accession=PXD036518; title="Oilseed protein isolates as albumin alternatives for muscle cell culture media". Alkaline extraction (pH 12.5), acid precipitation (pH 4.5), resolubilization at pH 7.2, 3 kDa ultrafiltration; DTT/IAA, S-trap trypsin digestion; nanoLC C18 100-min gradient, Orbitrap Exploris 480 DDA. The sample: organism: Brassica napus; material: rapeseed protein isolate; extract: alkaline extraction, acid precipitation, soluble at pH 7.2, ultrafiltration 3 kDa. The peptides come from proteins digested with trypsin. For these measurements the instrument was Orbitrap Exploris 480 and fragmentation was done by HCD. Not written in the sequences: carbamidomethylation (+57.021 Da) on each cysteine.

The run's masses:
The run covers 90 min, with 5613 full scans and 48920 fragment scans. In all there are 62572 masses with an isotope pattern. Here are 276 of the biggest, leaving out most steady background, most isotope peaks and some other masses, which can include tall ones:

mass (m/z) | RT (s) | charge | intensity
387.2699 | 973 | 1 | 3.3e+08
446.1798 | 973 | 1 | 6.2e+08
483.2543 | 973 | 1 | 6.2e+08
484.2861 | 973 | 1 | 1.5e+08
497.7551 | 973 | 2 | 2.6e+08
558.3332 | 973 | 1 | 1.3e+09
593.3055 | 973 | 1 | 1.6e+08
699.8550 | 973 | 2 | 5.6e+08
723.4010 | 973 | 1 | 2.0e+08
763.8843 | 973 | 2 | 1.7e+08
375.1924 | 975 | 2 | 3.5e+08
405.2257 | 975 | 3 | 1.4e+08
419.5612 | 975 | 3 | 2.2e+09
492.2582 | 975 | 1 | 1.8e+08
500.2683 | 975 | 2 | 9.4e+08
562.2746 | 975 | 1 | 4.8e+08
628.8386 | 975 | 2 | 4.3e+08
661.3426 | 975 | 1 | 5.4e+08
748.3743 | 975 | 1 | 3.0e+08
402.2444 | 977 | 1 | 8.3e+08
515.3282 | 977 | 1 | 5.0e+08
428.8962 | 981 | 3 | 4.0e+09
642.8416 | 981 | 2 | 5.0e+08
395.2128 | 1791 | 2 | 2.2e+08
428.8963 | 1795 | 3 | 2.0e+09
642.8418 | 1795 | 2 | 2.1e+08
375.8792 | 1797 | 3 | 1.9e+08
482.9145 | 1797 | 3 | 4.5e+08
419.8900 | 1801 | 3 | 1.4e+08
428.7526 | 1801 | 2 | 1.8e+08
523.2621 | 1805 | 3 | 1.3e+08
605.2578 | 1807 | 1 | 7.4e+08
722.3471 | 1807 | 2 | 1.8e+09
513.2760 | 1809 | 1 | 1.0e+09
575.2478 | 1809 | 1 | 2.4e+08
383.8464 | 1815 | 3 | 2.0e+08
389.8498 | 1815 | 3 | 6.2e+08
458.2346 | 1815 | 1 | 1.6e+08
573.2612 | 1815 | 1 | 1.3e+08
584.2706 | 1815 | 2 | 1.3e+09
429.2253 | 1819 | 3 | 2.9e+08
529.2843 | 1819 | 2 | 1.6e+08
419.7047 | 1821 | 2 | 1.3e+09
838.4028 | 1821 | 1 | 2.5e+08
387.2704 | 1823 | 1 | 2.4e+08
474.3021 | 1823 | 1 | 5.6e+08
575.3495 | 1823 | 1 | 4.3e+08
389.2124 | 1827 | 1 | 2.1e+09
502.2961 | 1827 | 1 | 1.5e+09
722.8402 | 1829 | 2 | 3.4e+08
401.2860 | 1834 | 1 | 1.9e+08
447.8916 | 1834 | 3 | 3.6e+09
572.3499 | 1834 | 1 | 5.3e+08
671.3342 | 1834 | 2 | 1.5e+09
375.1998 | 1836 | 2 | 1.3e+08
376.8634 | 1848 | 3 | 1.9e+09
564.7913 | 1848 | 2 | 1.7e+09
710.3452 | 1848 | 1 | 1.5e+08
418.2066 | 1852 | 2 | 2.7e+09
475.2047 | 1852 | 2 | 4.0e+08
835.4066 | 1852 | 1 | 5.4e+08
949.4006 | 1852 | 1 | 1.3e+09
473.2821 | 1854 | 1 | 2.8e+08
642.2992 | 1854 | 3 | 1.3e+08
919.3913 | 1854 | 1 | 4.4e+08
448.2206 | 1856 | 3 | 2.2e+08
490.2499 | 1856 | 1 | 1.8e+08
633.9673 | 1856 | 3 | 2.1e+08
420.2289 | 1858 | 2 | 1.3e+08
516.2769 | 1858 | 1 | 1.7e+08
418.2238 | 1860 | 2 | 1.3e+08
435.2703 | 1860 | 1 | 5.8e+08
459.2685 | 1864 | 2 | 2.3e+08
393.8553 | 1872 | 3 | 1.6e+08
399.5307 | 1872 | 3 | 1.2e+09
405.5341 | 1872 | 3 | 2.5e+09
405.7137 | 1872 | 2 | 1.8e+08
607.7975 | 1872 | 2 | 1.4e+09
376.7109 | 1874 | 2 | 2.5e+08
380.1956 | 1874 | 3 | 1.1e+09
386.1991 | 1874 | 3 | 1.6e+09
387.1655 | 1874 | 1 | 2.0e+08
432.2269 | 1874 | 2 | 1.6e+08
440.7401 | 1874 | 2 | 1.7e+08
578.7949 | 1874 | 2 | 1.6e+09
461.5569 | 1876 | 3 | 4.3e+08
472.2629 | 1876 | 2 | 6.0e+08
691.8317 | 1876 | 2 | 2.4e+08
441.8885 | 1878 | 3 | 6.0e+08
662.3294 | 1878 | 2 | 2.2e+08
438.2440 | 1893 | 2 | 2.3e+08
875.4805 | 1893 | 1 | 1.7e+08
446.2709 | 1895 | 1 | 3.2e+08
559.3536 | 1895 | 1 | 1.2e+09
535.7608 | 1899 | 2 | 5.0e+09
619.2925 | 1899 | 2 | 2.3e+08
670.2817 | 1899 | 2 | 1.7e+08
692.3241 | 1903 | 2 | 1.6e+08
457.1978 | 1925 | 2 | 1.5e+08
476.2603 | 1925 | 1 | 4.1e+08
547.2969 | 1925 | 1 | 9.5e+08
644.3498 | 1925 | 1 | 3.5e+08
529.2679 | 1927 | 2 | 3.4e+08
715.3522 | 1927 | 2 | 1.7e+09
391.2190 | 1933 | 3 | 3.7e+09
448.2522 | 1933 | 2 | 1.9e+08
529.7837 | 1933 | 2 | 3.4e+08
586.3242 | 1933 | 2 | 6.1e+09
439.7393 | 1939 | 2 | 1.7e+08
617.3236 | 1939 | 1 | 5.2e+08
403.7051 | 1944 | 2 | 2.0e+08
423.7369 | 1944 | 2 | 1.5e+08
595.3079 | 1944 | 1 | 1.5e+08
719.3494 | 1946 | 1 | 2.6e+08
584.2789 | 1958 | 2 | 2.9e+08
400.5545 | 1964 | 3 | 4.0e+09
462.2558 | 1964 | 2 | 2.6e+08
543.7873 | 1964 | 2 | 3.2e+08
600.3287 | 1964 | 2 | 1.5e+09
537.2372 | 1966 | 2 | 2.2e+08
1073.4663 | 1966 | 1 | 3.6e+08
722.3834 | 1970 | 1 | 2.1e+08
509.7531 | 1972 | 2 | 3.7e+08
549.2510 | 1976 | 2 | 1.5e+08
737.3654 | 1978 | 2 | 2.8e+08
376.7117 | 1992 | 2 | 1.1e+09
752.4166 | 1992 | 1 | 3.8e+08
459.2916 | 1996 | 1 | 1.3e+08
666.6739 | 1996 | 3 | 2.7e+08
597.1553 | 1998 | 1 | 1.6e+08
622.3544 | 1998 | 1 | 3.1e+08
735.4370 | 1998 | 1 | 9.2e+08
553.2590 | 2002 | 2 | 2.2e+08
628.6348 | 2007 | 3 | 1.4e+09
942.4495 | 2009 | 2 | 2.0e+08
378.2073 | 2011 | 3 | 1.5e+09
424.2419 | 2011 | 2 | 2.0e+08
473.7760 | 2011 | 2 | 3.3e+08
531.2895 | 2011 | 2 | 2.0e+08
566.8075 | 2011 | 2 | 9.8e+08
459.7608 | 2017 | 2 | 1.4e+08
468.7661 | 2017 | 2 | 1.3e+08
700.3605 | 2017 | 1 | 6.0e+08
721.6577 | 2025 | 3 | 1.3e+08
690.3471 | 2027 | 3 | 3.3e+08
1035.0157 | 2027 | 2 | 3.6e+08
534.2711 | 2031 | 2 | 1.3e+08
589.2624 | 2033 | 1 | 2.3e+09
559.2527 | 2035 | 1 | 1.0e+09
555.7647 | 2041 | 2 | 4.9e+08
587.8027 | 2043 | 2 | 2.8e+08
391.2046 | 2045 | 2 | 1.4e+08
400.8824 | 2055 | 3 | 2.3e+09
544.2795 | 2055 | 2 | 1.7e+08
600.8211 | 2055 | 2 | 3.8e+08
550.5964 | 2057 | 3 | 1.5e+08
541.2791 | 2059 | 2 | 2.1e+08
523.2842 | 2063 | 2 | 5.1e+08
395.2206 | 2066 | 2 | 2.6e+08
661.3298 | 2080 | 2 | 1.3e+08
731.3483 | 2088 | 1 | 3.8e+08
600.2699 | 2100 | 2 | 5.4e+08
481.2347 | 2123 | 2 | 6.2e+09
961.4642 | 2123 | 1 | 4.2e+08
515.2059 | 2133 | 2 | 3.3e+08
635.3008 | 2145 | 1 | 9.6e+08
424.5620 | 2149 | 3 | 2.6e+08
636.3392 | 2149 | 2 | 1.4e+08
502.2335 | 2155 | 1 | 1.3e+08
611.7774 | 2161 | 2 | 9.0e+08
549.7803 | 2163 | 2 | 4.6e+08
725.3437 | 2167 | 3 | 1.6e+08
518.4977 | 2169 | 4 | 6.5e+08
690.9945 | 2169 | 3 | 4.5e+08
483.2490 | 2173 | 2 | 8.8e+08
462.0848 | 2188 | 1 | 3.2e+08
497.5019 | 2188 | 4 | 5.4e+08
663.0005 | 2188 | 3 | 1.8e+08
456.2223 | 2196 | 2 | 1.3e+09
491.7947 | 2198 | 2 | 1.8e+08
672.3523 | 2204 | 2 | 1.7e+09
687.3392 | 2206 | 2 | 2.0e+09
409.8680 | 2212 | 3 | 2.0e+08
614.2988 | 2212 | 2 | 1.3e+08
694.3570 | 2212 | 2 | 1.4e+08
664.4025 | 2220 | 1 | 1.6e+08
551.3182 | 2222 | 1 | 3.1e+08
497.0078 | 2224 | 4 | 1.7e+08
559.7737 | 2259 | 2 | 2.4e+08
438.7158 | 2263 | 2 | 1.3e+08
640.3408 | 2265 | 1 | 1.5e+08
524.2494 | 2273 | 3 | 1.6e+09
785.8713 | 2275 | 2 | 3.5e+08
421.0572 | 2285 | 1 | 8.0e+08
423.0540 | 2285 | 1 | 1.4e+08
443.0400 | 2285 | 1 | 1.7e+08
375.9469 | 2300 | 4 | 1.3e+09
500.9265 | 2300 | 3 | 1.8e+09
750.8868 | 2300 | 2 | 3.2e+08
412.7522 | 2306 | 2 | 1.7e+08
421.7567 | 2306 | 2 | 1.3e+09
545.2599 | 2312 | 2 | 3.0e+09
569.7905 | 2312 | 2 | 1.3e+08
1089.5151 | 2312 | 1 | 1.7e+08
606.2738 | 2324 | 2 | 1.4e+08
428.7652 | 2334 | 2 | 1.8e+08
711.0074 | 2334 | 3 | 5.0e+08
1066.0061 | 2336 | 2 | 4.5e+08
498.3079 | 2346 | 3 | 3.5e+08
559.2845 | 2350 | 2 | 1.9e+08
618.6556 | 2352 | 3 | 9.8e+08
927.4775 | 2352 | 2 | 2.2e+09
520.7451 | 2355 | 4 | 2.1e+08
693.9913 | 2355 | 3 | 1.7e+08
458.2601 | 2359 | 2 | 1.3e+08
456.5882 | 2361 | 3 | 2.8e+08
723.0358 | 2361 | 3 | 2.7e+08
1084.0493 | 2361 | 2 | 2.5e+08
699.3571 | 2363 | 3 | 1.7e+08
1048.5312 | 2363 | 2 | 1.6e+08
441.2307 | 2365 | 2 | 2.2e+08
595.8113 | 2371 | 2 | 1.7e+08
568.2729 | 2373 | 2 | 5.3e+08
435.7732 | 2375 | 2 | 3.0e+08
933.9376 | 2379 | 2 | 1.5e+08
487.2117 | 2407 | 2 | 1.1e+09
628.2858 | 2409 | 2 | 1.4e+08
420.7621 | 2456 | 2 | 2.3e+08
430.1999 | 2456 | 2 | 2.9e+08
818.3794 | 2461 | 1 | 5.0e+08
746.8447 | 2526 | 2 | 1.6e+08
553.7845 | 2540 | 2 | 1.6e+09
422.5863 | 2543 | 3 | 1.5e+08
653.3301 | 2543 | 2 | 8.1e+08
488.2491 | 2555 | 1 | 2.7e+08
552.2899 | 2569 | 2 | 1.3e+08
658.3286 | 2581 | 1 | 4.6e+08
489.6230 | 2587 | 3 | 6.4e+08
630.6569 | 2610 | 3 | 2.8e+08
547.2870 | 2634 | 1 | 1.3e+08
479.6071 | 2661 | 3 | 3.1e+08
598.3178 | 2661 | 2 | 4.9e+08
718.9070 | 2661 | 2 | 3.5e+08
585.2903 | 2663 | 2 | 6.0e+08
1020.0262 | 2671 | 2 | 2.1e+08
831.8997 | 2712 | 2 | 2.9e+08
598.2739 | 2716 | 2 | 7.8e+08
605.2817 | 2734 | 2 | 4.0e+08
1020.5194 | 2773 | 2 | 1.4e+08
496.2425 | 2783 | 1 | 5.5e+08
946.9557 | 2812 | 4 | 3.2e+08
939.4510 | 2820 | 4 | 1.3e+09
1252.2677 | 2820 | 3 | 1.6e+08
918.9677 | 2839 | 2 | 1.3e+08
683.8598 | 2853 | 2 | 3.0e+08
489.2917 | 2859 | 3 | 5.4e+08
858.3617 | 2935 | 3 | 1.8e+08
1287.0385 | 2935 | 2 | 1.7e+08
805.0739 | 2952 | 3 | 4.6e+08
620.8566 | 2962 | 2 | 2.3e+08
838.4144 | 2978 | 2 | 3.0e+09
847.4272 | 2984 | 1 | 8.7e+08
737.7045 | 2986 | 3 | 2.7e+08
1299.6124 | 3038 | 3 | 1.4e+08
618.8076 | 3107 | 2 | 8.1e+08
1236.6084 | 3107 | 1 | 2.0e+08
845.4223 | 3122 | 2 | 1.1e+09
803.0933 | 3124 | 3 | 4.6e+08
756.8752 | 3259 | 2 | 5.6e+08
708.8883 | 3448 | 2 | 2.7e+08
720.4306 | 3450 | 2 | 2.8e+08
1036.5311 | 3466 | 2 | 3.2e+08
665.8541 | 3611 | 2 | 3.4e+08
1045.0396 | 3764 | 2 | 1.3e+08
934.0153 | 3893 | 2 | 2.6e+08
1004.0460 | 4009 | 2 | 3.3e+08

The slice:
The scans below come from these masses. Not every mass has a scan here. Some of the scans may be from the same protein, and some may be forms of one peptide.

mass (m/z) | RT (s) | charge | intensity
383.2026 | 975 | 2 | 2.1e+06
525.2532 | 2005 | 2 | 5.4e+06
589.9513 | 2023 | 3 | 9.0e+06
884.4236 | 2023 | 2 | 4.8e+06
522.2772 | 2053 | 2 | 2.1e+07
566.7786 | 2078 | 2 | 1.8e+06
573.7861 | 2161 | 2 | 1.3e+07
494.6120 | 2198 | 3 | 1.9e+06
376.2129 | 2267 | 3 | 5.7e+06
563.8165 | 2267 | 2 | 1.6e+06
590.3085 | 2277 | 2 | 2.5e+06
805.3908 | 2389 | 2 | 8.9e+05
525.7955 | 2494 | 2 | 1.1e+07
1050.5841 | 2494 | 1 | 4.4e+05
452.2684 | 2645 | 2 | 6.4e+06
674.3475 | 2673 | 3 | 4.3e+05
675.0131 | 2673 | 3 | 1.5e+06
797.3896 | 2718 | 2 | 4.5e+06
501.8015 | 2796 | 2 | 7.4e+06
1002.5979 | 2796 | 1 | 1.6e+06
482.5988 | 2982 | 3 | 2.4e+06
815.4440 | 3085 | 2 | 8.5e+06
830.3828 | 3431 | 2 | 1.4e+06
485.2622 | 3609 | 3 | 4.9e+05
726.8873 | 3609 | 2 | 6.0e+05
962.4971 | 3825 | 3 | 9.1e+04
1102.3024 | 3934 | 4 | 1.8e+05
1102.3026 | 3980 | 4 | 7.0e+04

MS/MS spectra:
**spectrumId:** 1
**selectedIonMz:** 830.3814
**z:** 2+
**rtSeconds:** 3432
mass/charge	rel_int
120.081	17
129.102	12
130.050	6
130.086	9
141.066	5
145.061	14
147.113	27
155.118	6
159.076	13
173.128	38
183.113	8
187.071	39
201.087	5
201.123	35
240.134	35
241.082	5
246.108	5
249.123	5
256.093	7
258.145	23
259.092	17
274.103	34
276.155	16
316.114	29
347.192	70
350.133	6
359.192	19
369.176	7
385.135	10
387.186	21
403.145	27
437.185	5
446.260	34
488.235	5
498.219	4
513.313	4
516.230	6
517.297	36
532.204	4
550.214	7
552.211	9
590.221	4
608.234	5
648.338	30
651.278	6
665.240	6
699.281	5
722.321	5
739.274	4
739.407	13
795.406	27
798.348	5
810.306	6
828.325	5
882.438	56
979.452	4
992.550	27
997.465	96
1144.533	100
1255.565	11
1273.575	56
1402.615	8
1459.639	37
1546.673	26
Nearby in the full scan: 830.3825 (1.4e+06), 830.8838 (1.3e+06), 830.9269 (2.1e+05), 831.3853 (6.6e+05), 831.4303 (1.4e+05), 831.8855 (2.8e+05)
Sequence: LSGEEFDSFMAVAEK
Match probability: 99%
Source protein: a variant or close relative of Protein disulfide-isomerase (HID58_027989, A0ABQ8CTG3)
Interpreted peaks: 120.08 imm(F), 129.10 y1-18, 130.09 y1-17, 145.06 int SG, 147.11 y1, 159.08 int GE-28, 173.13 a2, 183.11 b2-18, 187.07 int GE, 201.09 int AE, 201.12 b2, 240.13 b3-18, 241.08 int EE-18, 256.09 int SGE-18, 258.15 b3, 259.09 int EE, 274.10 int SGE, 276.16 y2, 316.11 int GEE, 347.19 y3, 350.13 int FDS, 359.19 a4, 369.18 b4-18, 387.19 b4, 403.15 int SGEE, 437.19 int SFMA, 446.26 y4, 488.24 a5, 498.22 b5-18, 516.23 b5, 517.30 y5, 648.34 y6, 795.41 y7, 882.44 y8, 979.45 y9-18, 997.47 y9, 1144.53 y10, 1255.57 y11-18, 1273.58 y11, 1402.62 y12, 1459.64 y13, 1546.67 y14

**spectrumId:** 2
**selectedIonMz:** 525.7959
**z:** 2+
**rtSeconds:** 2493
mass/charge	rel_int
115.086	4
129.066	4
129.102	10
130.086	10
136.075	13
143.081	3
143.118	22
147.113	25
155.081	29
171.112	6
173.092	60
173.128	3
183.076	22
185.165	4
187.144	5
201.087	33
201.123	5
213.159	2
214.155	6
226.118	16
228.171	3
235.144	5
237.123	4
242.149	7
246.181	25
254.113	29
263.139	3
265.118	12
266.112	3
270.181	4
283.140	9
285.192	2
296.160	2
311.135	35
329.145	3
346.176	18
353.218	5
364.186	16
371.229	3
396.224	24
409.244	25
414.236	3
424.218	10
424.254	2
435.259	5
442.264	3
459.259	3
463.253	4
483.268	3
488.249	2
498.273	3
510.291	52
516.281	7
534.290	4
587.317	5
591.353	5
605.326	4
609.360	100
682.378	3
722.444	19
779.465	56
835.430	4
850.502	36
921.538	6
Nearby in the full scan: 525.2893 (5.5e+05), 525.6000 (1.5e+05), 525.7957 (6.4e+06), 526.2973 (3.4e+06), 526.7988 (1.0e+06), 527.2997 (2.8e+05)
Sequence: EAAGIVTYVK
Match probability: 99%
Source protein: Protein disulfide-isomerase (HID58_027989, A0ABQ8CTG3)
Interpreted peaks: 115.09 int AA-28, 129.07 int AG, 129.10 y1-18, 130.09 y1-17, 136.08 imm(Y), 143.08 int AA, 143.12 int GI-28, 147.11 y1, 171.11 int GI, 173.09 a2, 173.13 int VT-28, 183.08 b2-18, 185.17 int IV-28, 201.09 b2, 201.12 int VT, 213.16 int IV, 228.17 y2-18, 235.14 int YV-28, 237.12 int TY-28, 242.15 int AGI, 246.18 y2, 254.11 b3-18, 263.14 int YV, 265.12 int TY, 270.18 int GIV, 311.14 b4-18, 329.15 b4, 346.18 int VTY-18, 364.19 int VTY, 371.23 int GIVT, 409.24 y3, 424.22 b5-18, 463.25 int VTYV, 510.29 y4, 591.35 y5-18, 609.36 y5, 722.44 y6, 779.47 y7, 850.50 y8, 921.54 y9

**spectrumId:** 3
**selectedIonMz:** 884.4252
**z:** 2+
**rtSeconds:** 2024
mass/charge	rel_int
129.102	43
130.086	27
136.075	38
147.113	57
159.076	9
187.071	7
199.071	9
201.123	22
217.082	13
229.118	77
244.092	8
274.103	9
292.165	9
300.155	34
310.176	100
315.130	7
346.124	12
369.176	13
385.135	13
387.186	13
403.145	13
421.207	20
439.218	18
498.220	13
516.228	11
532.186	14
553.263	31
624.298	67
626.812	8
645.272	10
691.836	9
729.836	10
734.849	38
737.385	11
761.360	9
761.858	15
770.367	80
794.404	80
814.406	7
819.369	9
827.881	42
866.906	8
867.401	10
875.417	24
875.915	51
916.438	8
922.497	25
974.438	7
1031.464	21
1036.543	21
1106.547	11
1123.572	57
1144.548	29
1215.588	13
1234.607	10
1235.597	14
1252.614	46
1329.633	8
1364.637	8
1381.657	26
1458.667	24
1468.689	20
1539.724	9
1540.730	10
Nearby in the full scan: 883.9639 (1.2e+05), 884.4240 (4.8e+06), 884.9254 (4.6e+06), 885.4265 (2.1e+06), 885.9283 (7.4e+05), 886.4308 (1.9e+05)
Sequence: IDASEESNKGIANEYK
Match probability: 99%
Source protein: Protein disulfide-isomerase (HID58_027989, A0ABQ8CTG3)
Interpreted peaks: 129.10 y1-18, 130.09 y1-17, 136.08 imm(Y), 147.11 y1, 159.08 int AS, 187.07 int DA, 199.07 int SE-18, 201.12 a2, 217.08 int SE, 229.12 b2, 244.09 int NE, 274.10 int DAS, 292.17 y2-18, 300.16 b3, 310.18 y2, 315.13 int ANE, 346.12 int SEE, 369.18 b4-18, 387.19 b4, 403.15 int DASE, 421.21 y3-18, 439.22 y3, 498.22 b5-18, 516.23 b5, 553.26 y4, 624.30 y5, 626.81 y11^2, 645.27 b6, 729.84 b14^2, 734.85 y13^2, 737.39 y6, 761.36 y14-18^2, 761.86 y14-17^2, 770.37 y14^2, 794.40 y7, 819.37 y15-17^2, 827.88 y15^2, 875.42 precursor-18^2, 875.92 precursor-17^2, 922.50 y8, 974.44 b9, 1031.46 b10, 1036.54 y9, 1106.55 y10-17, 1123.57 y10, 1144.55 b11, 1215.59 b12, 1234.61 y11-18, 1235.60 y11-17, 1252.61 y11, 1329.63 b13, 1364.64 y12-17, 1381.66 y12, 1458.67 b14, 1468.69 y13, 1539.72 y14, 1540.73 y14+i

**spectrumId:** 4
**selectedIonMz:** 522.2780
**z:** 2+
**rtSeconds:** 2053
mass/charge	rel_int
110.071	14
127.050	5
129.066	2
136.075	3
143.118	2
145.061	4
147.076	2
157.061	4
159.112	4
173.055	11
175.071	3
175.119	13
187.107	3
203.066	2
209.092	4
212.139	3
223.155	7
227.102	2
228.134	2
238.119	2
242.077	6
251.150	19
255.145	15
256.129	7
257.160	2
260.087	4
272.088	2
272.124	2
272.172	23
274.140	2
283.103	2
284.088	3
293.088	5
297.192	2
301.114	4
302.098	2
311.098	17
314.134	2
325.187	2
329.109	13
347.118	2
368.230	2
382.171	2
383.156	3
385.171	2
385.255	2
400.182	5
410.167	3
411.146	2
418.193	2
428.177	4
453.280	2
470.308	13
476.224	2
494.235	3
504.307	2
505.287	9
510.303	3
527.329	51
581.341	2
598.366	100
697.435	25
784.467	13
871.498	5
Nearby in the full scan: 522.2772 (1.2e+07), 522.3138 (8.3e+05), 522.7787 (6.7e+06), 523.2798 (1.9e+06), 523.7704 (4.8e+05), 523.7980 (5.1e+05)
Sequence: GDSSVAGPVVR
Match probability: 99%
Source protein: a variant or close relative of Protein disulfide-isomerase (HID58_027989, A0ABQ8CTG3)
Interpreted peaks: 129.07 int AG, 145.06 a2, 147.08 int SS-28, 157.06 int SS-18, 159.11 int SV-28, 173.06 b2, 175.07 int SS, 175.12 y1, 187.11 int SV, 203.07 int DS, 228.13 int VAG, 242.08 b3-18, 256.13 int SSV-18, 257.16 y2-17, 260.09 b3, 274.14 int SSV, 325.19 int VAGP, 329.11 b4-18, 347.12 b4, 428.18 b5-18, 453.28 y4-17, 470.31 y4, 510.30 y5-17, 527.33 y5, 581.34 y6-17, 598.37 y6, 697.44 y7, 784.47 y8, 871.50 y9

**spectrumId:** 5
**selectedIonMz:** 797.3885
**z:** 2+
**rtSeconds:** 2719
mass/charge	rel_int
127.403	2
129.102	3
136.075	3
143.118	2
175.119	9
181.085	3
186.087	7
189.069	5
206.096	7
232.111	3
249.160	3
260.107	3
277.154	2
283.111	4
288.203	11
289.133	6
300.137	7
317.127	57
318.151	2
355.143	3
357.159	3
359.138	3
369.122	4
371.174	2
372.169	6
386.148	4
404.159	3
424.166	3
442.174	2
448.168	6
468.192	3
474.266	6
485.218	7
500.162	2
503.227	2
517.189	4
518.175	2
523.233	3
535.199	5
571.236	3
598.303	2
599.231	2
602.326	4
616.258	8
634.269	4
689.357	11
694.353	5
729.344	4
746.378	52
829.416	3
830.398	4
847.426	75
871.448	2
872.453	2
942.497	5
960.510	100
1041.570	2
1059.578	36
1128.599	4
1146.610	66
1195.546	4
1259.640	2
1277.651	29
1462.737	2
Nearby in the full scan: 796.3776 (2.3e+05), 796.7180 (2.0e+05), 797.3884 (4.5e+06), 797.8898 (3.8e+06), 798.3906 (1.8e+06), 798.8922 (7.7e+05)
Sequence: MGQMSVLTGSQGEIR
Match probability: 99%
Source protein: Peroxidase (DARMORV10_A07P37830.1, A0A816Z7S3)
Interpreted peaks: 175.12 y1, 186.09 int GQ, 189.07 b2, 232.11 int QM-28, 260.11 int QM, 288.20 y2, 289.13 a3, 317.13 b3, 404.16 int GQMS, 448.17 b4, 474.27 y4, 517.19 b5-18, 518.18 b5-17, 535.20 b5, 602.33 y5, 616.26 b6-18, 634.27 b6, 689.36 y6, 694.35 y13-18^2, 729.34 b7-18, 746.38 y7, 829.42 y8-18, 847.43 y8, 942.50 y9-18, 960.51 y9, 1041.57 y10-18, 1059.58 y10, 1128.60 y11-18, 1146.61 y11, 1259.64 y12-18, 1277.65 y12, 1462.74 y14

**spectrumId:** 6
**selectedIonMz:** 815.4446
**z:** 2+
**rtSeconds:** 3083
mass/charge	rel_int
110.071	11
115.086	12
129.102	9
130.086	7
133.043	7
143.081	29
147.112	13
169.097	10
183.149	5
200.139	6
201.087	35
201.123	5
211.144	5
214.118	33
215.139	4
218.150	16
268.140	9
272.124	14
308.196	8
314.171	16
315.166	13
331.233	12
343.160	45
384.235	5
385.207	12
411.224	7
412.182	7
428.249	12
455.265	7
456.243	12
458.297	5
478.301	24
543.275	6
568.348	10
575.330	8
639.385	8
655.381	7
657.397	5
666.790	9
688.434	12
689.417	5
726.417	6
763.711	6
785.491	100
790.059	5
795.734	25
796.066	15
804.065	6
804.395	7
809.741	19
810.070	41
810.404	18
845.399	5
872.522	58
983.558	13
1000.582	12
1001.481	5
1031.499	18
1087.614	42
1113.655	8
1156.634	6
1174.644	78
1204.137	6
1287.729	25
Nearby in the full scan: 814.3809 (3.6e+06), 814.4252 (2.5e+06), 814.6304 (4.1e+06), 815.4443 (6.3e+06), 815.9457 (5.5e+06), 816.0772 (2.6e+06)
Sequence: AAAELSSQSPPIFLAK
Match probability: 99%
Source protein: Protein disulfide-isomerase (HID58_027989, A0ABQ8CTG3)
Interpreted peaks: 115.09 a2, 129.10 y1-18, 130.09 y1-17, 143.08 b2, 147.11 y1, 183.15 int PI-28, 200.14 y2-18, 201.09 int AE, 201.12 y2-17, 211.14 int PI, 214.12 b3, 218.15 y2, 272.12 int AAE, 308.20 int PPI, 314.17 int AEL, 315.17 a4, 331.23 y3, 343.16 b4, 385.21 int AAEL, 428.25 y8-17^2, 455.27 int PPIF, 456.24 b5, 478.30 y4, 543.28 b6, 568.35 int PPIFL, 639.39 int PPIFLA, 688.43 y6, 785.49 y7, 845.40 b9, 872.52 y8, 983.56 y9-17, 1000.58 y9, 1087.61 y10, 1156.63 y11-18, 1174.64 y11, 1287.73 y12

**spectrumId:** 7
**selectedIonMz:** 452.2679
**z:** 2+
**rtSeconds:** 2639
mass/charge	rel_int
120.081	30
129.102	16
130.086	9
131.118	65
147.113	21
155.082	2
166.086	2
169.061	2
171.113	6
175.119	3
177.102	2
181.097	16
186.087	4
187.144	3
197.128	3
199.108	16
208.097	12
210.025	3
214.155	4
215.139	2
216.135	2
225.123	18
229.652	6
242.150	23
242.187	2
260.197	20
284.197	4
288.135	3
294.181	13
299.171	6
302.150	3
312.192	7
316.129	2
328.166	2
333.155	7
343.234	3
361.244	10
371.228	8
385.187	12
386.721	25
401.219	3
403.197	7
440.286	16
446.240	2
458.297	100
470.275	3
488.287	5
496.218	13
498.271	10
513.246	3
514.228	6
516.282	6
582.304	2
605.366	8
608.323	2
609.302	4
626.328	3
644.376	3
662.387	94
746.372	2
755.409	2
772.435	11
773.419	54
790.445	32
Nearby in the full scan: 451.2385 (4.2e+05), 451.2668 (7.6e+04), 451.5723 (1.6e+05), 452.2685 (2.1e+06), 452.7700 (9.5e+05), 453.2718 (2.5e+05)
Sequence: IQGFPTIK
Match probability: 99%
Source protein: Protein disulfide-isomerase (HID58_027989, A0ABQ8CTG3)
Interpreted peaks: 120.08 imm(F), 129.10 y1-18, 130.09 y1-17, 147.11 y1, 171.11 int PT-28, 181.10 int PT-18, 186.09 int QG, 187.14 int TI-28, 197.13 int TI-18, 199.11 int PT, 214.16 a2, 215.14 int TI, 225.12 b2-17, 229.65 y4^2, 242.15 b2, 242.19 y2-18, 260.20 y2, 294.18 y5-18^2, 299.17 b3, 302.15 int GFP, 312.19 int PTI, 333.16 int QGF, 343.23 y3-18, 361.24 y3, 386.72 y7-18^2, 403.20 int GFPT, 440.29 y4-18, 446.24 b4, 458.30 y4, 605.37 y5, 626.33 b6-18, 644.38 y6-18, 662.39 y6, 772.44 y7-18, 773.42 y7-17, 790.45 y7

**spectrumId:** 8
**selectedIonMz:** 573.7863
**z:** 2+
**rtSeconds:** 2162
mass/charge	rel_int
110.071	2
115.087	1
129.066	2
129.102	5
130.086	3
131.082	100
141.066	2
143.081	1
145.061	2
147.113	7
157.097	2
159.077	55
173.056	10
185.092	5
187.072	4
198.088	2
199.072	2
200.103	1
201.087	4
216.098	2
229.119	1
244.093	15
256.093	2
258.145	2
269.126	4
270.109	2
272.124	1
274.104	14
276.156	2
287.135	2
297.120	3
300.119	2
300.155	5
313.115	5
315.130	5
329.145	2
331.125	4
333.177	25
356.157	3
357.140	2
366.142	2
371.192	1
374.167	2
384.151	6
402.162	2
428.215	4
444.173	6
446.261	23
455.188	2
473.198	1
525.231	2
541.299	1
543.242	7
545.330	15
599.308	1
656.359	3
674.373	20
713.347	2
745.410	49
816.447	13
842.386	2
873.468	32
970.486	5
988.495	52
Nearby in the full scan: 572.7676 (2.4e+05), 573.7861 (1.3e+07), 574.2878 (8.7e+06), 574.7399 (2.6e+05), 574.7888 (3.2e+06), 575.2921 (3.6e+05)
Sequence: SADGAAEVIGEK
Match probability: 99%
Source protein: a variant or close relative of Protein disulfide-isomerase (HID58_027989, A0ABQ8CTG3)
Interpreted peaks: 115.09 int AA-28, 129.07 int GA, 129.10 y1-18, 130.09 y1-17, 131.08 a2, 141.07 b2-18, 143.08 int AA, 145.06 int DG-28, 147.11 y1, 159.08 b2, 173.06 int DG, 187.07 int AD, 200.10 int GAA, 201.09 int AE, 229.12 int EV, 244.09 int ADG, 256.09 b3-18, 258.15 y2-18, 272.12 int AAE, 274.10 b3, 276.16 y2, 300.16 int AEV, 313.12 b4-18, 315.13 int ADGA, 329.15 int GAAE, 331.13 b4, 333.18 y3, 371.19 int AAEV, 374.17 a5, 384.15 b5-18, 402.16 b5, 446.26 y4, 455.19 b6-18, 473.20 b6, 545.33 y5, 656.36 y6-18, 674.37 y6, 745.41 y7, 816.45 y8, 873.47 y9, 970.49 y10-18, 988.50 y10

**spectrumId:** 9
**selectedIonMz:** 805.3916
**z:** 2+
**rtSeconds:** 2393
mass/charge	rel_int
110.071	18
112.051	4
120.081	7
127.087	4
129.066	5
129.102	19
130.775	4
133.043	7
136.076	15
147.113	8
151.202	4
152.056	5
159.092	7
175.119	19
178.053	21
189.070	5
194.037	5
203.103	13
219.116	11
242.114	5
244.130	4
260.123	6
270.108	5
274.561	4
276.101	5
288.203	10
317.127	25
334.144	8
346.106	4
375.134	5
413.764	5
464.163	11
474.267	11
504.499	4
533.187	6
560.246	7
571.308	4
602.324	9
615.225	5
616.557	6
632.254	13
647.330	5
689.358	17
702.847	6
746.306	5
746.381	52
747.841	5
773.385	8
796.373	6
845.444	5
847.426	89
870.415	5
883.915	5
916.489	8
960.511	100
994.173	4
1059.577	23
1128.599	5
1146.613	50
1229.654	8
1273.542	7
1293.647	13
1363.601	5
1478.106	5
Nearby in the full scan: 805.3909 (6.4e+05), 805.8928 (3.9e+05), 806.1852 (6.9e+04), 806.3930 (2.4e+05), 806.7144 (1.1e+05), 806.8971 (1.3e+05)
Compared with scan 5, this peptide measures about 16.01 Da heavier. Recurring here: scan 5's y4, y5, y6, y7, y8, y9, y10 and y11. Moved by the same mass: scan 5's b4 to 464.16, y12 to 1293.65.
Sequence: MGQM(+15.99)SVLTGSQGEIR
Match probability: 99%
Source protein: Peroxidase (DARMORV10_A07P37830.1, A0A816Z7S3)
Interpreted peaks: 175.12 y1, 189.07 b2, 276.10 int QM(+15.99), 288.20 y2, 317.13 b3, 334.14 int M(+15.99)SV, 464.16 b4, 474.27 y4, 533.19 b5-18, 602.32 y5, 632.25 b6-18, 647.33 y12^2, 689.36 y6, 702.85 y13-17^2, 746.38 y7, 773.39 precursor-64^2, 847.43 y8, 960.51 y9, 1059.58 y10, 1128.60 y11-18, 1146.61 y11, 1229.65 y12-64, 1293.65 y12

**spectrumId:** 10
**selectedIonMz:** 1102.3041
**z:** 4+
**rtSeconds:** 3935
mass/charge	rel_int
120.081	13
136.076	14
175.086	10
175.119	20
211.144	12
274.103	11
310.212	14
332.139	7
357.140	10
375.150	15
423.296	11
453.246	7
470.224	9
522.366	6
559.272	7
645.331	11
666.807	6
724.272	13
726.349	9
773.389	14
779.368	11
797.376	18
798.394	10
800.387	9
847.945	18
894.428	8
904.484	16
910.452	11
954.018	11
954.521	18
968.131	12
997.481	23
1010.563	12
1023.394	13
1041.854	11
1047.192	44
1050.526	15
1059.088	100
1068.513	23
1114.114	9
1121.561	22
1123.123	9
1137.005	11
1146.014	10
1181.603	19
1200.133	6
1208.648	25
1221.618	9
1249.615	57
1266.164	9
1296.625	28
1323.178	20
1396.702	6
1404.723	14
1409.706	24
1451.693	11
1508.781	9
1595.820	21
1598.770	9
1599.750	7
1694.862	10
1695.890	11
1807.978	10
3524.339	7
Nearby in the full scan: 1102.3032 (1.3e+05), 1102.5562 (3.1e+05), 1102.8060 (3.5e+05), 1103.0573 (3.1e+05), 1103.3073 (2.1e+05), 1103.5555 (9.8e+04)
Sequence: TGDTIATHLGVAQWFYNDGNQPLVIVSVLDLASHQNQLDR
Match probability: 75%
Could also be: something unlisted, probability 25%
Interpreted peaks: 120.08 imm(F), 136.08 imm(Y), 175.12 y1, 211.14 int PL, 274.10 b3, 310.21 int PLV, 357.14 b4-18, 375.15 b4, 423.30 int PLVI, 453.25 int NQPL, 470.22 b5-18, 522.37 int PLVIV, 559.27 b6, 645.33 y5, 773.39 y6, 779.37 b8-18, 797.38 b8, 847.95 y15^2, 904.48 y16^2, 910.45 b9, 954.02 y17^2, 954.52 y17^2+i, 997.48 y8, 1010.56 y18^2, 1059.09 y19^2, 1068.51 y9, 1114.11 y20-18^2, 1123.12 y20^2, 1137.01 b21-17^2, 1181.60 y10, 1200.13 y22-17^2, 1208.65 y22^2, 1266.16 y23^2, 1296.63 y11, 1323.18 y24^2, 1404.72 y25^2, 1409.71 y12, 1508.78 y13, 1595.82 y14, 1694.86 y15, 1807.98 y16

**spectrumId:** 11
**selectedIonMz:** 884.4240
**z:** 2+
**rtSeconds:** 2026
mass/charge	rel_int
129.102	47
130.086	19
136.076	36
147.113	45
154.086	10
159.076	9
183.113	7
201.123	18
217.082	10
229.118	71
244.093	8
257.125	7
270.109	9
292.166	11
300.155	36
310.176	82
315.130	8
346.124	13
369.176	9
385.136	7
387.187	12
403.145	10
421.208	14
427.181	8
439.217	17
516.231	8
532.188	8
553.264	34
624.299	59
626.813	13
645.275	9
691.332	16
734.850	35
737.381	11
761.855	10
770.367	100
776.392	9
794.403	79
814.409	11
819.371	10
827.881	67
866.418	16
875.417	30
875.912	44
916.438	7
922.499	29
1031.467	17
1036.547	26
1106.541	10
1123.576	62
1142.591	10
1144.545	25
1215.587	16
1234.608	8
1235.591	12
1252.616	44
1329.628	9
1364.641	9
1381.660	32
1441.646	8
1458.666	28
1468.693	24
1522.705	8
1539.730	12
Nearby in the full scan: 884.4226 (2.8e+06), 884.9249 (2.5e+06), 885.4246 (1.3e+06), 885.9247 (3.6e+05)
The same precursor as scan 3 and at about the same time. Shared peaks include scan 3's y11, y11^2, y12, y13, y13^2, y14, y14^2 and y15^2.
Sequence: IDASEESNKGIANEYK
Match probability: 99%
Source protein: Protein disulfide-isomerase (HID58_027989, A0ABQ8CTG3)
Interpreted peaks: 129.10 y1-18, 130.09 y1-17, 136.08 imm(Y), 147.11 y1, 159.08 int AS, 201.12 a2, 217.08 int SE, 229.12 b2, 244.09 int NE, 292.17 y2-18, 300.16 b3, 310.18 y2, 315.13 int ANE, 346.12 int SEE, 369.18 b4-18, 387.19 b4, 403.15 int DASE, 421.21 y3-18, 439.22 y3, 516.23 b5, 553.26 y4, 624.30 y5, 626.81 y11^2, 645.28 b6, 691.33 y12^2, 734.85 y13^2, 737.38 y6, 761.86 y14-17^2, 770.37 y14^2, 776.39 y7-18, 794.40 y7, 819.37 y15-17^2, 827.88 y15^2, 875.42 precursor-18^2, 875.91 precursor-17^2, 922.50 y8, 1031.47 b10, 1036.55 y9, 1106.54 y10-17, 1123.58 y10, 1144.55 b11, 1215.59 b12, 1234.61 y11-18, 1235.59 y11-17, 1252.62 y11, 1329.63 b13, 1364.64 y12-17, 1381.66 y12, 1441.65 b14-17, 1458.67 b14, 1468.69 y13, 1522.71 y14-17, 1539.73 y14

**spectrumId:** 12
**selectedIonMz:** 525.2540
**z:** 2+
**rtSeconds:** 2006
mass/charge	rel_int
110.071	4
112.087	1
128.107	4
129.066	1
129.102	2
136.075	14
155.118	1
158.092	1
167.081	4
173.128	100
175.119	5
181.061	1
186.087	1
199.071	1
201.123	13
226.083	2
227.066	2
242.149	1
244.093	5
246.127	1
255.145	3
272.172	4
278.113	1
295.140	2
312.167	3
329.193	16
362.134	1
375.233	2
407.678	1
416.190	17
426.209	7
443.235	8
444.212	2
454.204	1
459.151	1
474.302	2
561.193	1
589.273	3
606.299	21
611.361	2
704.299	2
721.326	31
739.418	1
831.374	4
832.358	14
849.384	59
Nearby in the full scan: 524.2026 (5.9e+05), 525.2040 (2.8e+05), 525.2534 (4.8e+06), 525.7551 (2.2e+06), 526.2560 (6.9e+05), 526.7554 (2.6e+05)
Sequence: SIQDYNGPR
Match probability: 99%
Source protein: Protein disulfide-isomerase (HID58_027989, A0ABQ8CTG3)
Interpreted peaks: 112.09 imm(R-17), 136.08 imm(Y), 158.09 y1-17, 173.13 a2, 175.12 y1, 201.12 b2, 242.15 int IQ, 244.09 int QD, 255.15 y2-17, 272.17 y2, 278.11 int YN, 295.14 y5-17^2, 312.17 y3-17, 329.19 y3, 416.19 y7-18^2, 426.21 y4-17, 443.24 y4, 444.21 b4, 606.30 y5, 831.37 y7-18, 832.36 y7-17, 849.38 y7

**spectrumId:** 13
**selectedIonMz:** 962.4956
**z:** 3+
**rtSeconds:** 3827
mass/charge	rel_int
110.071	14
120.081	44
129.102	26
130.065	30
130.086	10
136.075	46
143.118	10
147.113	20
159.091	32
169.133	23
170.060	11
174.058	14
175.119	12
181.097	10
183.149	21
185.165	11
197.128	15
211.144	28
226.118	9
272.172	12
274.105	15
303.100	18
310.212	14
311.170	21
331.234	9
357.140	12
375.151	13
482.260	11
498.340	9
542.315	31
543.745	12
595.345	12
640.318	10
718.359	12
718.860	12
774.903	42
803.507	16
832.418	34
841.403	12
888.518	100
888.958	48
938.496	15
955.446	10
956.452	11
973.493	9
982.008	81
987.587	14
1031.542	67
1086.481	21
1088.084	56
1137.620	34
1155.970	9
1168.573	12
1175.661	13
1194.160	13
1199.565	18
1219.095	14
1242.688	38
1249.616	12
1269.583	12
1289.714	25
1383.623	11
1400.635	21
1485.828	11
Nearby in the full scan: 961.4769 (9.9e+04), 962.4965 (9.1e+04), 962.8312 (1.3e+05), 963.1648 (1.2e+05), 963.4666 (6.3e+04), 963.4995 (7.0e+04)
Sequence: YCPHALVNMISNPVNSTVPIAAEIFK
Match probability: 90%
Source protein: Malate dehydrogenase (HID58_070108, A0ABQ7YXV7)
Interpreted peaks: 110.07 imm(H), 120.08 imm(F), 129.10 y1-18, 130.09 y1-17, 136.08 imm(Y), 147.11 y1, 310.21 int VPI, 311.17 int NPV, 482.26 int PIAAE, 543.75 b9^2, 595.35 int PIAAEI, 841.40 b7, 888.52 y8, 955.45 b8, 956.45 b8+i, 987.59 y9, 1086.48 b9, 1175.66 y11, 1199.57 b10, 1269.58 b11-17, 1289.71 y12, 1383.62 b12-17, 1400.64 b12, 1485.83 y14

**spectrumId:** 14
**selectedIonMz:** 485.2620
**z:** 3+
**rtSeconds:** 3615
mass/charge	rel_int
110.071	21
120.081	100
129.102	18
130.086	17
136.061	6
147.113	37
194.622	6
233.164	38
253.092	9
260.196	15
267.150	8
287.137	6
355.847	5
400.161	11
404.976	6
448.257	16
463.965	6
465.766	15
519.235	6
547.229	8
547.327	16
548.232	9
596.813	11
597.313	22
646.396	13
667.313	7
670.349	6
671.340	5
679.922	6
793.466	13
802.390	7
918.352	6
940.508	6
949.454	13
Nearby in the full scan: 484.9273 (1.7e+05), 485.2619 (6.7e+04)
Sequence: LFFDHFVVGMIK at M+1
Match probability: 99%
Source protein: Peroxidase (DARMORV10_A07P37830.1, A0A816Z7S3)
Interpreted peaks: 110.07 imm(H), 120.08 imm(F), 129.10 y1-18, 130.09 y1-17, 147.11 y1, 233.16 a2, 253.09 int DH, 260.20 y2, 400.16 int FDH, 448.26 y4, 465.77 y8^2, 547.23 int FFDH, 547.33 y5, 548.23 int FFDH+i, 596.81 y10^2, 597.31 y10^2+i, 646.40 y6, 670.35 y11^2, 793.47 y7

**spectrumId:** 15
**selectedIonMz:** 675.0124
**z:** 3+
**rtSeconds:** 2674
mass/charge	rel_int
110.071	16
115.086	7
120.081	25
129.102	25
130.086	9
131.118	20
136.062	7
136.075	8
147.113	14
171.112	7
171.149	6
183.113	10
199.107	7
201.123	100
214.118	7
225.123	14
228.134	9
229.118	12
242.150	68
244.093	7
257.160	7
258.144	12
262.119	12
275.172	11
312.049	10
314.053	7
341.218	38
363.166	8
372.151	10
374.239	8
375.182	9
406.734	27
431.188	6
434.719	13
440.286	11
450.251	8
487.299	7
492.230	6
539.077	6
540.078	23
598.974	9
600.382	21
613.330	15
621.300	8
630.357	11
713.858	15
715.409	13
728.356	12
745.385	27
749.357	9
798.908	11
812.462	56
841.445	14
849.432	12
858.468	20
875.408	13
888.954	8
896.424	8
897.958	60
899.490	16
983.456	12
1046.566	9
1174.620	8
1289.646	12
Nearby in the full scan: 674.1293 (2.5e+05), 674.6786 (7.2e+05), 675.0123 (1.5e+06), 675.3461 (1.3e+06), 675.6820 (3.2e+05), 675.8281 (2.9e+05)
Sequence: QLVVSEDPKLYSPSSM(+15.99)PK at M+2
Match probability: 35%
Could also be: VGAIM(+15.99)GIGIAYAGSQNDQIK at M+1, probability 15%; something unlisted, probability 50%
More than one peptide fits the precursor and some of the fragments.
Source protein: Uncharacterized protein (LOC100794173, I1KP12, Glycine max), if the peptide is right
Interpreted peaks (first sequence): 129.10 y1-18, 130.09 y1-17, 136.08 imm(Y), 147.11 y1, 225.12 b2-17, 242.15 b2, 341.22 b3, 375.18 y7^2, 440.29 b4

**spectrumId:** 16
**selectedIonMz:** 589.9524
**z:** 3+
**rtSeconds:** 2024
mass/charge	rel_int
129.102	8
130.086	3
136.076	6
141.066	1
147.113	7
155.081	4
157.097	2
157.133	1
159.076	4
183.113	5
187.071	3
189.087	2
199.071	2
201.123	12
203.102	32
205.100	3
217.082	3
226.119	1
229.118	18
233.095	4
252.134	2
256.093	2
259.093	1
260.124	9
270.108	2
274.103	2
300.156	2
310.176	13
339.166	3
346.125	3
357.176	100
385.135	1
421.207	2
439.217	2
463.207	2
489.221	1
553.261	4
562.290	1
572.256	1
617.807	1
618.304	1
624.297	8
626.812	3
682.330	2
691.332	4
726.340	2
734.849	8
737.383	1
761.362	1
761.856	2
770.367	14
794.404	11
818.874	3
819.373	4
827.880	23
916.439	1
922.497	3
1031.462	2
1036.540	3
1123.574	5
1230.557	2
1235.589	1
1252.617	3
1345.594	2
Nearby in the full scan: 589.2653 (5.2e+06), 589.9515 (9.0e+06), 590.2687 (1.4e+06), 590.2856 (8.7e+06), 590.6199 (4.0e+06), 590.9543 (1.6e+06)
Same neutral mass as scan 3, in a different charge state and at about the same time. Recurring here: that scan's y8, y9, y10, y11, y11^2, y13^2, y14^2 and y15^2.
Sequence: IDASEESNKGIANEYK
Match probability: 99%
Source protein: Protein disulfide-isomerase (HID58_027989, A0ABQ8CTG3)
Interpreted peaks: 129.10 y1-18, 130.09 y1-17, 136.08 imm(Y), 141.07 int AS-18, 147.11 y1, 159.08 int AS, 187.07 int DA, 189.09 int SE-28, 199.07 int SE-18, 201.12 a2, 217.08 int SE, 229.12 b2, 256.09 int DAS-18, 259.09 int EE, 274.10 int DAS, 300.16 b3, 310.18 y2, 346.13 int SEE, 421.21 y3-18, 439.22 y3, 553.26 y4, 562.29 y10^2, 617.81 y11-18^2, 618.30 y11-17^2, 624.30 y5, 626.81 y11^2, 682.33 y12-18^2, 691.33 y12^2, 726.34 y13-17^2, 734.85 y13^2, 737.38 y6, 761.36 y14-18^2, 761.86 y14-17^2, 770.37 y14^2, 794.40 y7, 818.87 y15-18^2, 819.37 y15-17^2, 827.88 y15^2, 922.50 y8, 1031.46 b10, 1036.54 y9, 1123.57 y10, 1235.59 y11-17, 1252.62 y11

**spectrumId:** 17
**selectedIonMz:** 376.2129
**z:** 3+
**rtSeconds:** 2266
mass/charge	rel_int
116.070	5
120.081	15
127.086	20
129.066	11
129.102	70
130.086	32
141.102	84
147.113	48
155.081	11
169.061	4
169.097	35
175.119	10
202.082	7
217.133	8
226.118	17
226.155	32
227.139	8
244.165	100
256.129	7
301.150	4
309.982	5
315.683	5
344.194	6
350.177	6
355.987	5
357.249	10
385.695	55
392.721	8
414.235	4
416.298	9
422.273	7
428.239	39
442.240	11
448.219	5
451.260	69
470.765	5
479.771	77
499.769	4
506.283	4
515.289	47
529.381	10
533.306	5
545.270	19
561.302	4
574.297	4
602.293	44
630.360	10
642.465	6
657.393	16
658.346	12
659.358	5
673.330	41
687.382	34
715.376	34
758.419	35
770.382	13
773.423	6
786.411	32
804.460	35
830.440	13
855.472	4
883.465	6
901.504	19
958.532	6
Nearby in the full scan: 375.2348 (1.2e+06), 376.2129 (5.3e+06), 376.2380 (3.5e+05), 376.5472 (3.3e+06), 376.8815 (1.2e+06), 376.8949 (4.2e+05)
Sequence: IPASICQLPK
Match probability: 90%
Source protein: Cell wall hydroxyproline-rich glycoprotein (HID58_011725, A0ABQ8DZH6)
Interpreted peaks: 129.10 y1-18, 130.09 y1-17, 147.11 y1, 226.16 y2-18, 227.14 y2-17, 244.17 y2, 357.25 y3, 758.42 y6, 770.38 b7, 855.47 a8, 883.47 b8

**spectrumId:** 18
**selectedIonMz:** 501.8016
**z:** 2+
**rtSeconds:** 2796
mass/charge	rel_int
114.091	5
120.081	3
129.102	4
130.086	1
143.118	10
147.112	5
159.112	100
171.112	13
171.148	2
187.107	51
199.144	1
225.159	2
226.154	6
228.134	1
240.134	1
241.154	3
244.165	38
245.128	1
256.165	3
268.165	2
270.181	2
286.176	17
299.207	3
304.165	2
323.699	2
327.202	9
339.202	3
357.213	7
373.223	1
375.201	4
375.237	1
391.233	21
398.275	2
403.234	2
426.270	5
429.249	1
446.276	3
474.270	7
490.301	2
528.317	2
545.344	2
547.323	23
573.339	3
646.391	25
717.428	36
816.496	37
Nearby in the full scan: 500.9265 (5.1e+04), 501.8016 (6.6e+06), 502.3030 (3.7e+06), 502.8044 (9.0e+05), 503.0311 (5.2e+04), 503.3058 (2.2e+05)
Sequence: SVVAVGVFPK
Match probability: 99%
Source protein: Protein disulfide-isomerase (HID58_027989, A0ABQ8CTG3)
Interpreted peaks: 120.08 imm(F), 129.10 y1-18, 130.09 y1-17, 143.12 int VA-28, 147.11 y1, 159.11 a2, 171.11 int VA, 171.15 int VV-28, 187.11 b2, 199.14 int VV, 226.15 y2-18, 228.13 int AVG, 244.17 y2, 245.13 int FP, 256.17 int VGV, 268.17 b3-18, 270.18 int VVA, 286.18 b3, 304.17 int GVF, 323.70 y6^2, 327.20 int VAVG, 339.20 b4-18, 357.21 b4, 373.22 y3-18, 391.23 y3, 403.23 int VGVF, 490.30 y4, 547.32 y5, 646.39 y6, 717.43 y7, 816.50 y8

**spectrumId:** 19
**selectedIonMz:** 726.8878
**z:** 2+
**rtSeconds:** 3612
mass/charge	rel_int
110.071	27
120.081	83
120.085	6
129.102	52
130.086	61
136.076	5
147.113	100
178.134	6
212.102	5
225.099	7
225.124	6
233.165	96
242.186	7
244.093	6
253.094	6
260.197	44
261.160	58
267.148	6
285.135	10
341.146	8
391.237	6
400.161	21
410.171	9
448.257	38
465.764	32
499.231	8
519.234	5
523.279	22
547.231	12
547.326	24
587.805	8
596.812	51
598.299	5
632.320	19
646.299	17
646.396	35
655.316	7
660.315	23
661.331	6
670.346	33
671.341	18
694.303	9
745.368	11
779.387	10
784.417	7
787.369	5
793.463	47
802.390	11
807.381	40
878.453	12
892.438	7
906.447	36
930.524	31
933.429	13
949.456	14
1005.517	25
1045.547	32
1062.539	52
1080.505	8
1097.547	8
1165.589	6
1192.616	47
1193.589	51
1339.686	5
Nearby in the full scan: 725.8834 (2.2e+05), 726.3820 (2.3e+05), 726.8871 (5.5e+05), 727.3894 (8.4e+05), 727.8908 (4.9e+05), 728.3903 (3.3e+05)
Sequence: LFFDHFVVGMIK
Match probability: 99%
Source protein: Peroxidase (DARMORV10_A07P37830.1, A0A816Z7S3)
Interpreted peaks: 110.07 imm(H), 120.08 imm(F), 129.10 y1-18, 130.09 y1-17, 147.11 y1, 225.10 int DH-28, 233.17 a2, 242.19 y2-18, 253.09 int DH, 260.20 y2, 261.16 b2, 285.14 int HF, 391.24 y3, 400.16 int FDH, 410.17 int FFD, 448.26 y4, 465.76 y8^2, 499.23 int DHFV, 523.28 y9^2, 547.23 int FFDH, 547.33 y5, 587.81 y10-18^2, 596.81 y10^2, 632.32 a5, 646.40 y6, 660.32 b5, 670.35 y11^2, 779.39 a6, 793.46 y7, 807.38 b6, 878.45 a7, 906.45 b7, 930.52 y8, 1005.52 b8, 1045.55 y9, 1062.54 b9, 1165.59 a10, 1192.62 y10, 1193.59 b10, 1339.69 y11

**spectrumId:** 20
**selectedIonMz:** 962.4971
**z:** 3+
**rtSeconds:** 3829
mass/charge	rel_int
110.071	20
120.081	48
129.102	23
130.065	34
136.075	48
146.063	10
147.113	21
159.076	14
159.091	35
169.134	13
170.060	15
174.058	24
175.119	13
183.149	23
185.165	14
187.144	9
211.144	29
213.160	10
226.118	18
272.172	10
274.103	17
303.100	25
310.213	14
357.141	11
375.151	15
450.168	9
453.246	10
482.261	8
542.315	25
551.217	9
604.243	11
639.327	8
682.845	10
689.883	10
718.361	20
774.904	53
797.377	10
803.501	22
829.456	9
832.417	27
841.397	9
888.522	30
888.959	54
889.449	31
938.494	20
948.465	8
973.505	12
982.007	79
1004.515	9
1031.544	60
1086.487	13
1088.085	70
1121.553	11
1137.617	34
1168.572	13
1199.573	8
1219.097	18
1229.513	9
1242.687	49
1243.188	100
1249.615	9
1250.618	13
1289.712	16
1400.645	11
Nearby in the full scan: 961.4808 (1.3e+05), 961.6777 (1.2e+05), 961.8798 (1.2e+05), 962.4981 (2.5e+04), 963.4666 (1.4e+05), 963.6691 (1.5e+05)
Same precursor as scan 13 and at about the same time. Recurring here: scan 13's b7, b9, b10, b12, y1, y8 and y12.
Sequence: YCPHALVNMISNPVNSTVPIAAEIFK
Match probability: 65%
Could also be: something unlisted, probability 35%
Source protein: Malate dehydrogenase (HID58_070108, A0ABQ7YXV7), if the peptide is right
Interpreted peaks: 110.07 imm(H), 120.08 imm(F), 129.10 y1-18, 136.08 imm(Y), 147.11 y1, 841.40 b7, 888.52 y8, 1086.49 b9, 1199.57 b10, 1289.71 y12, 1400.65 b12

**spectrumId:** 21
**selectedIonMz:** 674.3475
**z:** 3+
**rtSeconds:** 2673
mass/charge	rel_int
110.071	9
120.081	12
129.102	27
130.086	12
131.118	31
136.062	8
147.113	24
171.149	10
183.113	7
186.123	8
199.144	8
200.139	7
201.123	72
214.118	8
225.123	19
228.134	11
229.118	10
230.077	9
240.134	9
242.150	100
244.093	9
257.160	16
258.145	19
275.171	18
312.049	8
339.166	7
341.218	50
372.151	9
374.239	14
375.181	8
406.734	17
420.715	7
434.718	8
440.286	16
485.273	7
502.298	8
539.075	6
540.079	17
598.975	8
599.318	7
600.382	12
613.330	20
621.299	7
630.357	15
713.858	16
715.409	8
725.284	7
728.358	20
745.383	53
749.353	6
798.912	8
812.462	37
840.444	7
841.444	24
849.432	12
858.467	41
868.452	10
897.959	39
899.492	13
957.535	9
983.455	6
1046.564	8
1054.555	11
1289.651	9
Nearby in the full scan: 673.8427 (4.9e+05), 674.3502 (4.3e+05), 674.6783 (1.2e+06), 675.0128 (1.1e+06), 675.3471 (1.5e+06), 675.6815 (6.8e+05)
Sequence: QLVVSEDPKLYSPSSM(+15.99)PK
Match probability: 40%
Could also be: something unlisted, probability 60%
Source protein: Uncharacterized protein (LOC100794173, I1KP12, Glycine max), if the peptide is right
Interpreted peaks: 129.10 y1-18, 130.09 y1-17, 147.11 y1, 225.12 b2-17, 242.15 b2, 341.22 b3, 375.18 y7^2, 440.29 b4, 749.35 y7

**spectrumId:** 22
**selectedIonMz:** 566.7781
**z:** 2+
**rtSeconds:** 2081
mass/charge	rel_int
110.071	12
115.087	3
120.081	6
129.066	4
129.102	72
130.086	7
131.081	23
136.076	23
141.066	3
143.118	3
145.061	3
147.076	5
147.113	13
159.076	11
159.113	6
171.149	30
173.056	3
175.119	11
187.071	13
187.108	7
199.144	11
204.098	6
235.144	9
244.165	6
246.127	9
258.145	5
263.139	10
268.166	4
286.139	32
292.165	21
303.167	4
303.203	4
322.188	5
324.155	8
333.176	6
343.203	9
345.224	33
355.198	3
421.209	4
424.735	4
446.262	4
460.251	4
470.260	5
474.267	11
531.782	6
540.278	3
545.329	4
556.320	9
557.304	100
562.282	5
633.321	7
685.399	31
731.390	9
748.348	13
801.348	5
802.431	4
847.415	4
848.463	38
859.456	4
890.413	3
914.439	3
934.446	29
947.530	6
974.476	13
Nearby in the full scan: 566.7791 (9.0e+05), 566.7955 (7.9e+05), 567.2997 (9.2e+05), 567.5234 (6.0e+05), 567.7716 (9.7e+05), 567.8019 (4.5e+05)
Sequence: SADGAGEVIGEK
Match probability: 90%
Source protein: Protein disulfide-isomerase (HID58_027989, A0ABQ8CTG3)
Interpreted peaks: 129.10 y1-18, 130.09 y1-17, 131.08 a2, 141.07 b2-18, 147.11 y1, 159.08 b2, 258.15 y2-18, 333.18 y3, 446.26 y4, 545.33 y5, 731.39 y7, 802.43 y8, 859.46 y9, 974.48 y10

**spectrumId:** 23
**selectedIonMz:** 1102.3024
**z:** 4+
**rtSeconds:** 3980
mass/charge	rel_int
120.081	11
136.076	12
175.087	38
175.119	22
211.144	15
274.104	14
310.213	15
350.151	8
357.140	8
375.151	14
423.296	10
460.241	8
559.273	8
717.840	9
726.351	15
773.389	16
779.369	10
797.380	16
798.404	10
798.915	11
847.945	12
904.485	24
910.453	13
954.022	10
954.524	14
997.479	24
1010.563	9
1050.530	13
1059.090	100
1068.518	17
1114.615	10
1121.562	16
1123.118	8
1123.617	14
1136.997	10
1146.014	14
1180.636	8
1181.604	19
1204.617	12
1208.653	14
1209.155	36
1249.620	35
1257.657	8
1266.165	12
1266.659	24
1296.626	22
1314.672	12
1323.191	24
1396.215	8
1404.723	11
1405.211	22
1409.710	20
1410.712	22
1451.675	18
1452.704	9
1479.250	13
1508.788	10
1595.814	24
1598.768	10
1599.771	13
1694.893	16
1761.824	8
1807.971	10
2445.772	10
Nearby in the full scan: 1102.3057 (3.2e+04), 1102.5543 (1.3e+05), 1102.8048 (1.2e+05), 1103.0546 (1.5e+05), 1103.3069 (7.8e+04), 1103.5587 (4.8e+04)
Sequence: TGDTIATHLGVAQWFYNDGNQPLVIVSVLDLASHQNQLDR
Match probability: 75%
Could also be: something unlisted, probability 25%
Interpreted peaks: 120.08 imm(F), 136.08 imm(Y), 175.12 y1, 211.14 int PL, 274.10 b3, 310.21 int PLV, 357.14 b4-18, 375.15 b4, 423.30 int PLVI, 559.27 b6, 773.39 y6, 779.37 b8-18, 797.38 b8, 798.40 y14^2, 847.95 y15^2, 904.49 y16^2, 954.02 y17^2, 954.52 y17^2+i, 997.48 y8, 1010.56 y18^2, 1059.09 y19^2, 1068.52 y9, 1114.62 y20-17^2, 1123.12 y20^2, 1123.62 y20^2+i, 1181.60 y10, 1208.65 y22^2, 1209.16 y22^2+i, 1257.66 y23-17^2, 1266.17 y23^2, 1266.66 y23^2+i, 1296.63 y11, 1314.67 y24-17^2, 1323.19 y24^2, 1396.22 y25-17^2, 1404.72 y25^2, 1409.71 y12, 1410.71 y12+i, 1508.79 y13, 1595.81 y14, 1694.89 y15, 1807.97 y16

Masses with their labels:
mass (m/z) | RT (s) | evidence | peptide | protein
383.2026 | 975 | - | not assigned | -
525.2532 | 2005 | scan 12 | SIQDYNGPR | Protein disulfide-isomerase (A0ABQ8CTG3)
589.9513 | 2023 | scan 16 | IDASEESNKGIANEYK | Protein disulfide-isomerase (A0ABQ8CTG3)
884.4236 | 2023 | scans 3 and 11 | IDASEESNKGIANEYK | Protein disulfide-isomerase (A0ABQ8CTG3)
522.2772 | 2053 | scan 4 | GDSSVAGPVVR | a variant or close relative of Protein disulfide-isomerase (A0ABQ8CTG3)
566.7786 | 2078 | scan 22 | SADGAGEVIGEK | Protein disulfide-isomerase (A0ABQ8CTG3)
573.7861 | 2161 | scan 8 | SADGAAEVIGEK | a variant or close relative of Protein disulfide-isomerase (A0ABQ8CTG3)
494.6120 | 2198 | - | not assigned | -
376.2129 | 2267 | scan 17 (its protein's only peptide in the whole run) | IPASICQLPK | Cell wall hydroxyproline-rich glycoprotein (A0ABQ8DZH6) (rests on one peptide)
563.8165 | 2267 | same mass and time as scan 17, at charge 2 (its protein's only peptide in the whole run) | IPASICQLPK | Cell wall hydroxyproline-rich glycoprotein (A0ABQ8DZH6) (rests on one peptide)
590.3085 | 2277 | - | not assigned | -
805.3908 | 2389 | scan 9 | MGQM(+15.99)SVLTGSQGEIR | Peroxidase (A0A816Z7S3)
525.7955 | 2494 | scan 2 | EAAGIVTYVK | Protein disulfide-isomerase (A0ABQ8CTG3)
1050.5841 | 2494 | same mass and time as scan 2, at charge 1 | EAAGIVTYVK | Protein disulfide-isomerase (A0ABQ8CTG3)
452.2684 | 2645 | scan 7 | IQGFPTIK | Protein disulfide-isomerase (A0ABQ8CTG3)
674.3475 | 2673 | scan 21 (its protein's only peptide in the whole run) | QLVVSEDPKLYSPSSM(+15.99)PK (only a guess) | Uncharacterized protein (I1KP12), if the peptide is right (rests on one peptide)
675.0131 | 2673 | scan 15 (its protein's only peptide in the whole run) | QLVVSEDPKLYSPSSM(+15.99)PK at M+2 (only a guess) | Uncharacterized protein (I1KP12), if the peptide is right (rests on one peptide)
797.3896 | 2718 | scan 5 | MGQMSVLTGSQGEIR | Peroxidase (A0A816Z7S3)
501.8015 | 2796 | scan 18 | SVVAVGVFPK | Protein disulfide-isomerase (A0ABQ8CTG3)
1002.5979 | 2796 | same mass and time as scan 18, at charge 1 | SVVAVGVFPK | Protein disulfide-isomerase (A0ABQ8CTG3)
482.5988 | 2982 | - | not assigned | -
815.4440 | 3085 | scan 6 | AAAELSSQSPPIFLAK | Protein disulfide-isomerase (A0ABQ8CTG3)
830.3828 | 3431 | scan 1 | LSGEEFDSFMAVAEK | a variant or close relative of Protein disulfide-isomerase (A0ABQ8CTG3)
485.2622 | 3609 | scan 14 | LFFDHFVVGMIK at M+1 | Peroxidase (A0A816Z7S3)
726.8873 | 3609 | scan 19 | LFFDHFVVGMIK | Peroxidase (A0A816Z7S3)
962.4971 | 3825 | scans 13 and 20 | YCPHALVNMISNPVNSTVPIAAEIFK | Malate dehydrogenase (A0ABQ7YXV7)
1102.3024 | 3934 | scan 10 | TGDTIATHLGVAQWFYNDGNQPLVIVSVLDLASHQNQLDR (uncertain) | -
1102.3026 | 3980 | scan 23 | TGDTIATHLGVAQWFYNDGNQPLVIVSVLDLASHQNQLDR (uncertain) | -

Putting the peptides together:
- Scans 1, 2, 3, 4, 6, 7, 8, 11, 12, 16, 18 and 22: 10 peptides of Protein disulfide-isomerase (HID58_027989, A0ABQ8CTG3) or of its close relatives.
- Scans 5, 9, 14 and 19: 2 peptides of Peroxidase (DARMORV10_A07P37830.1, A0A816Z7S3). These scans cover residues 309-335 of its 362 residues.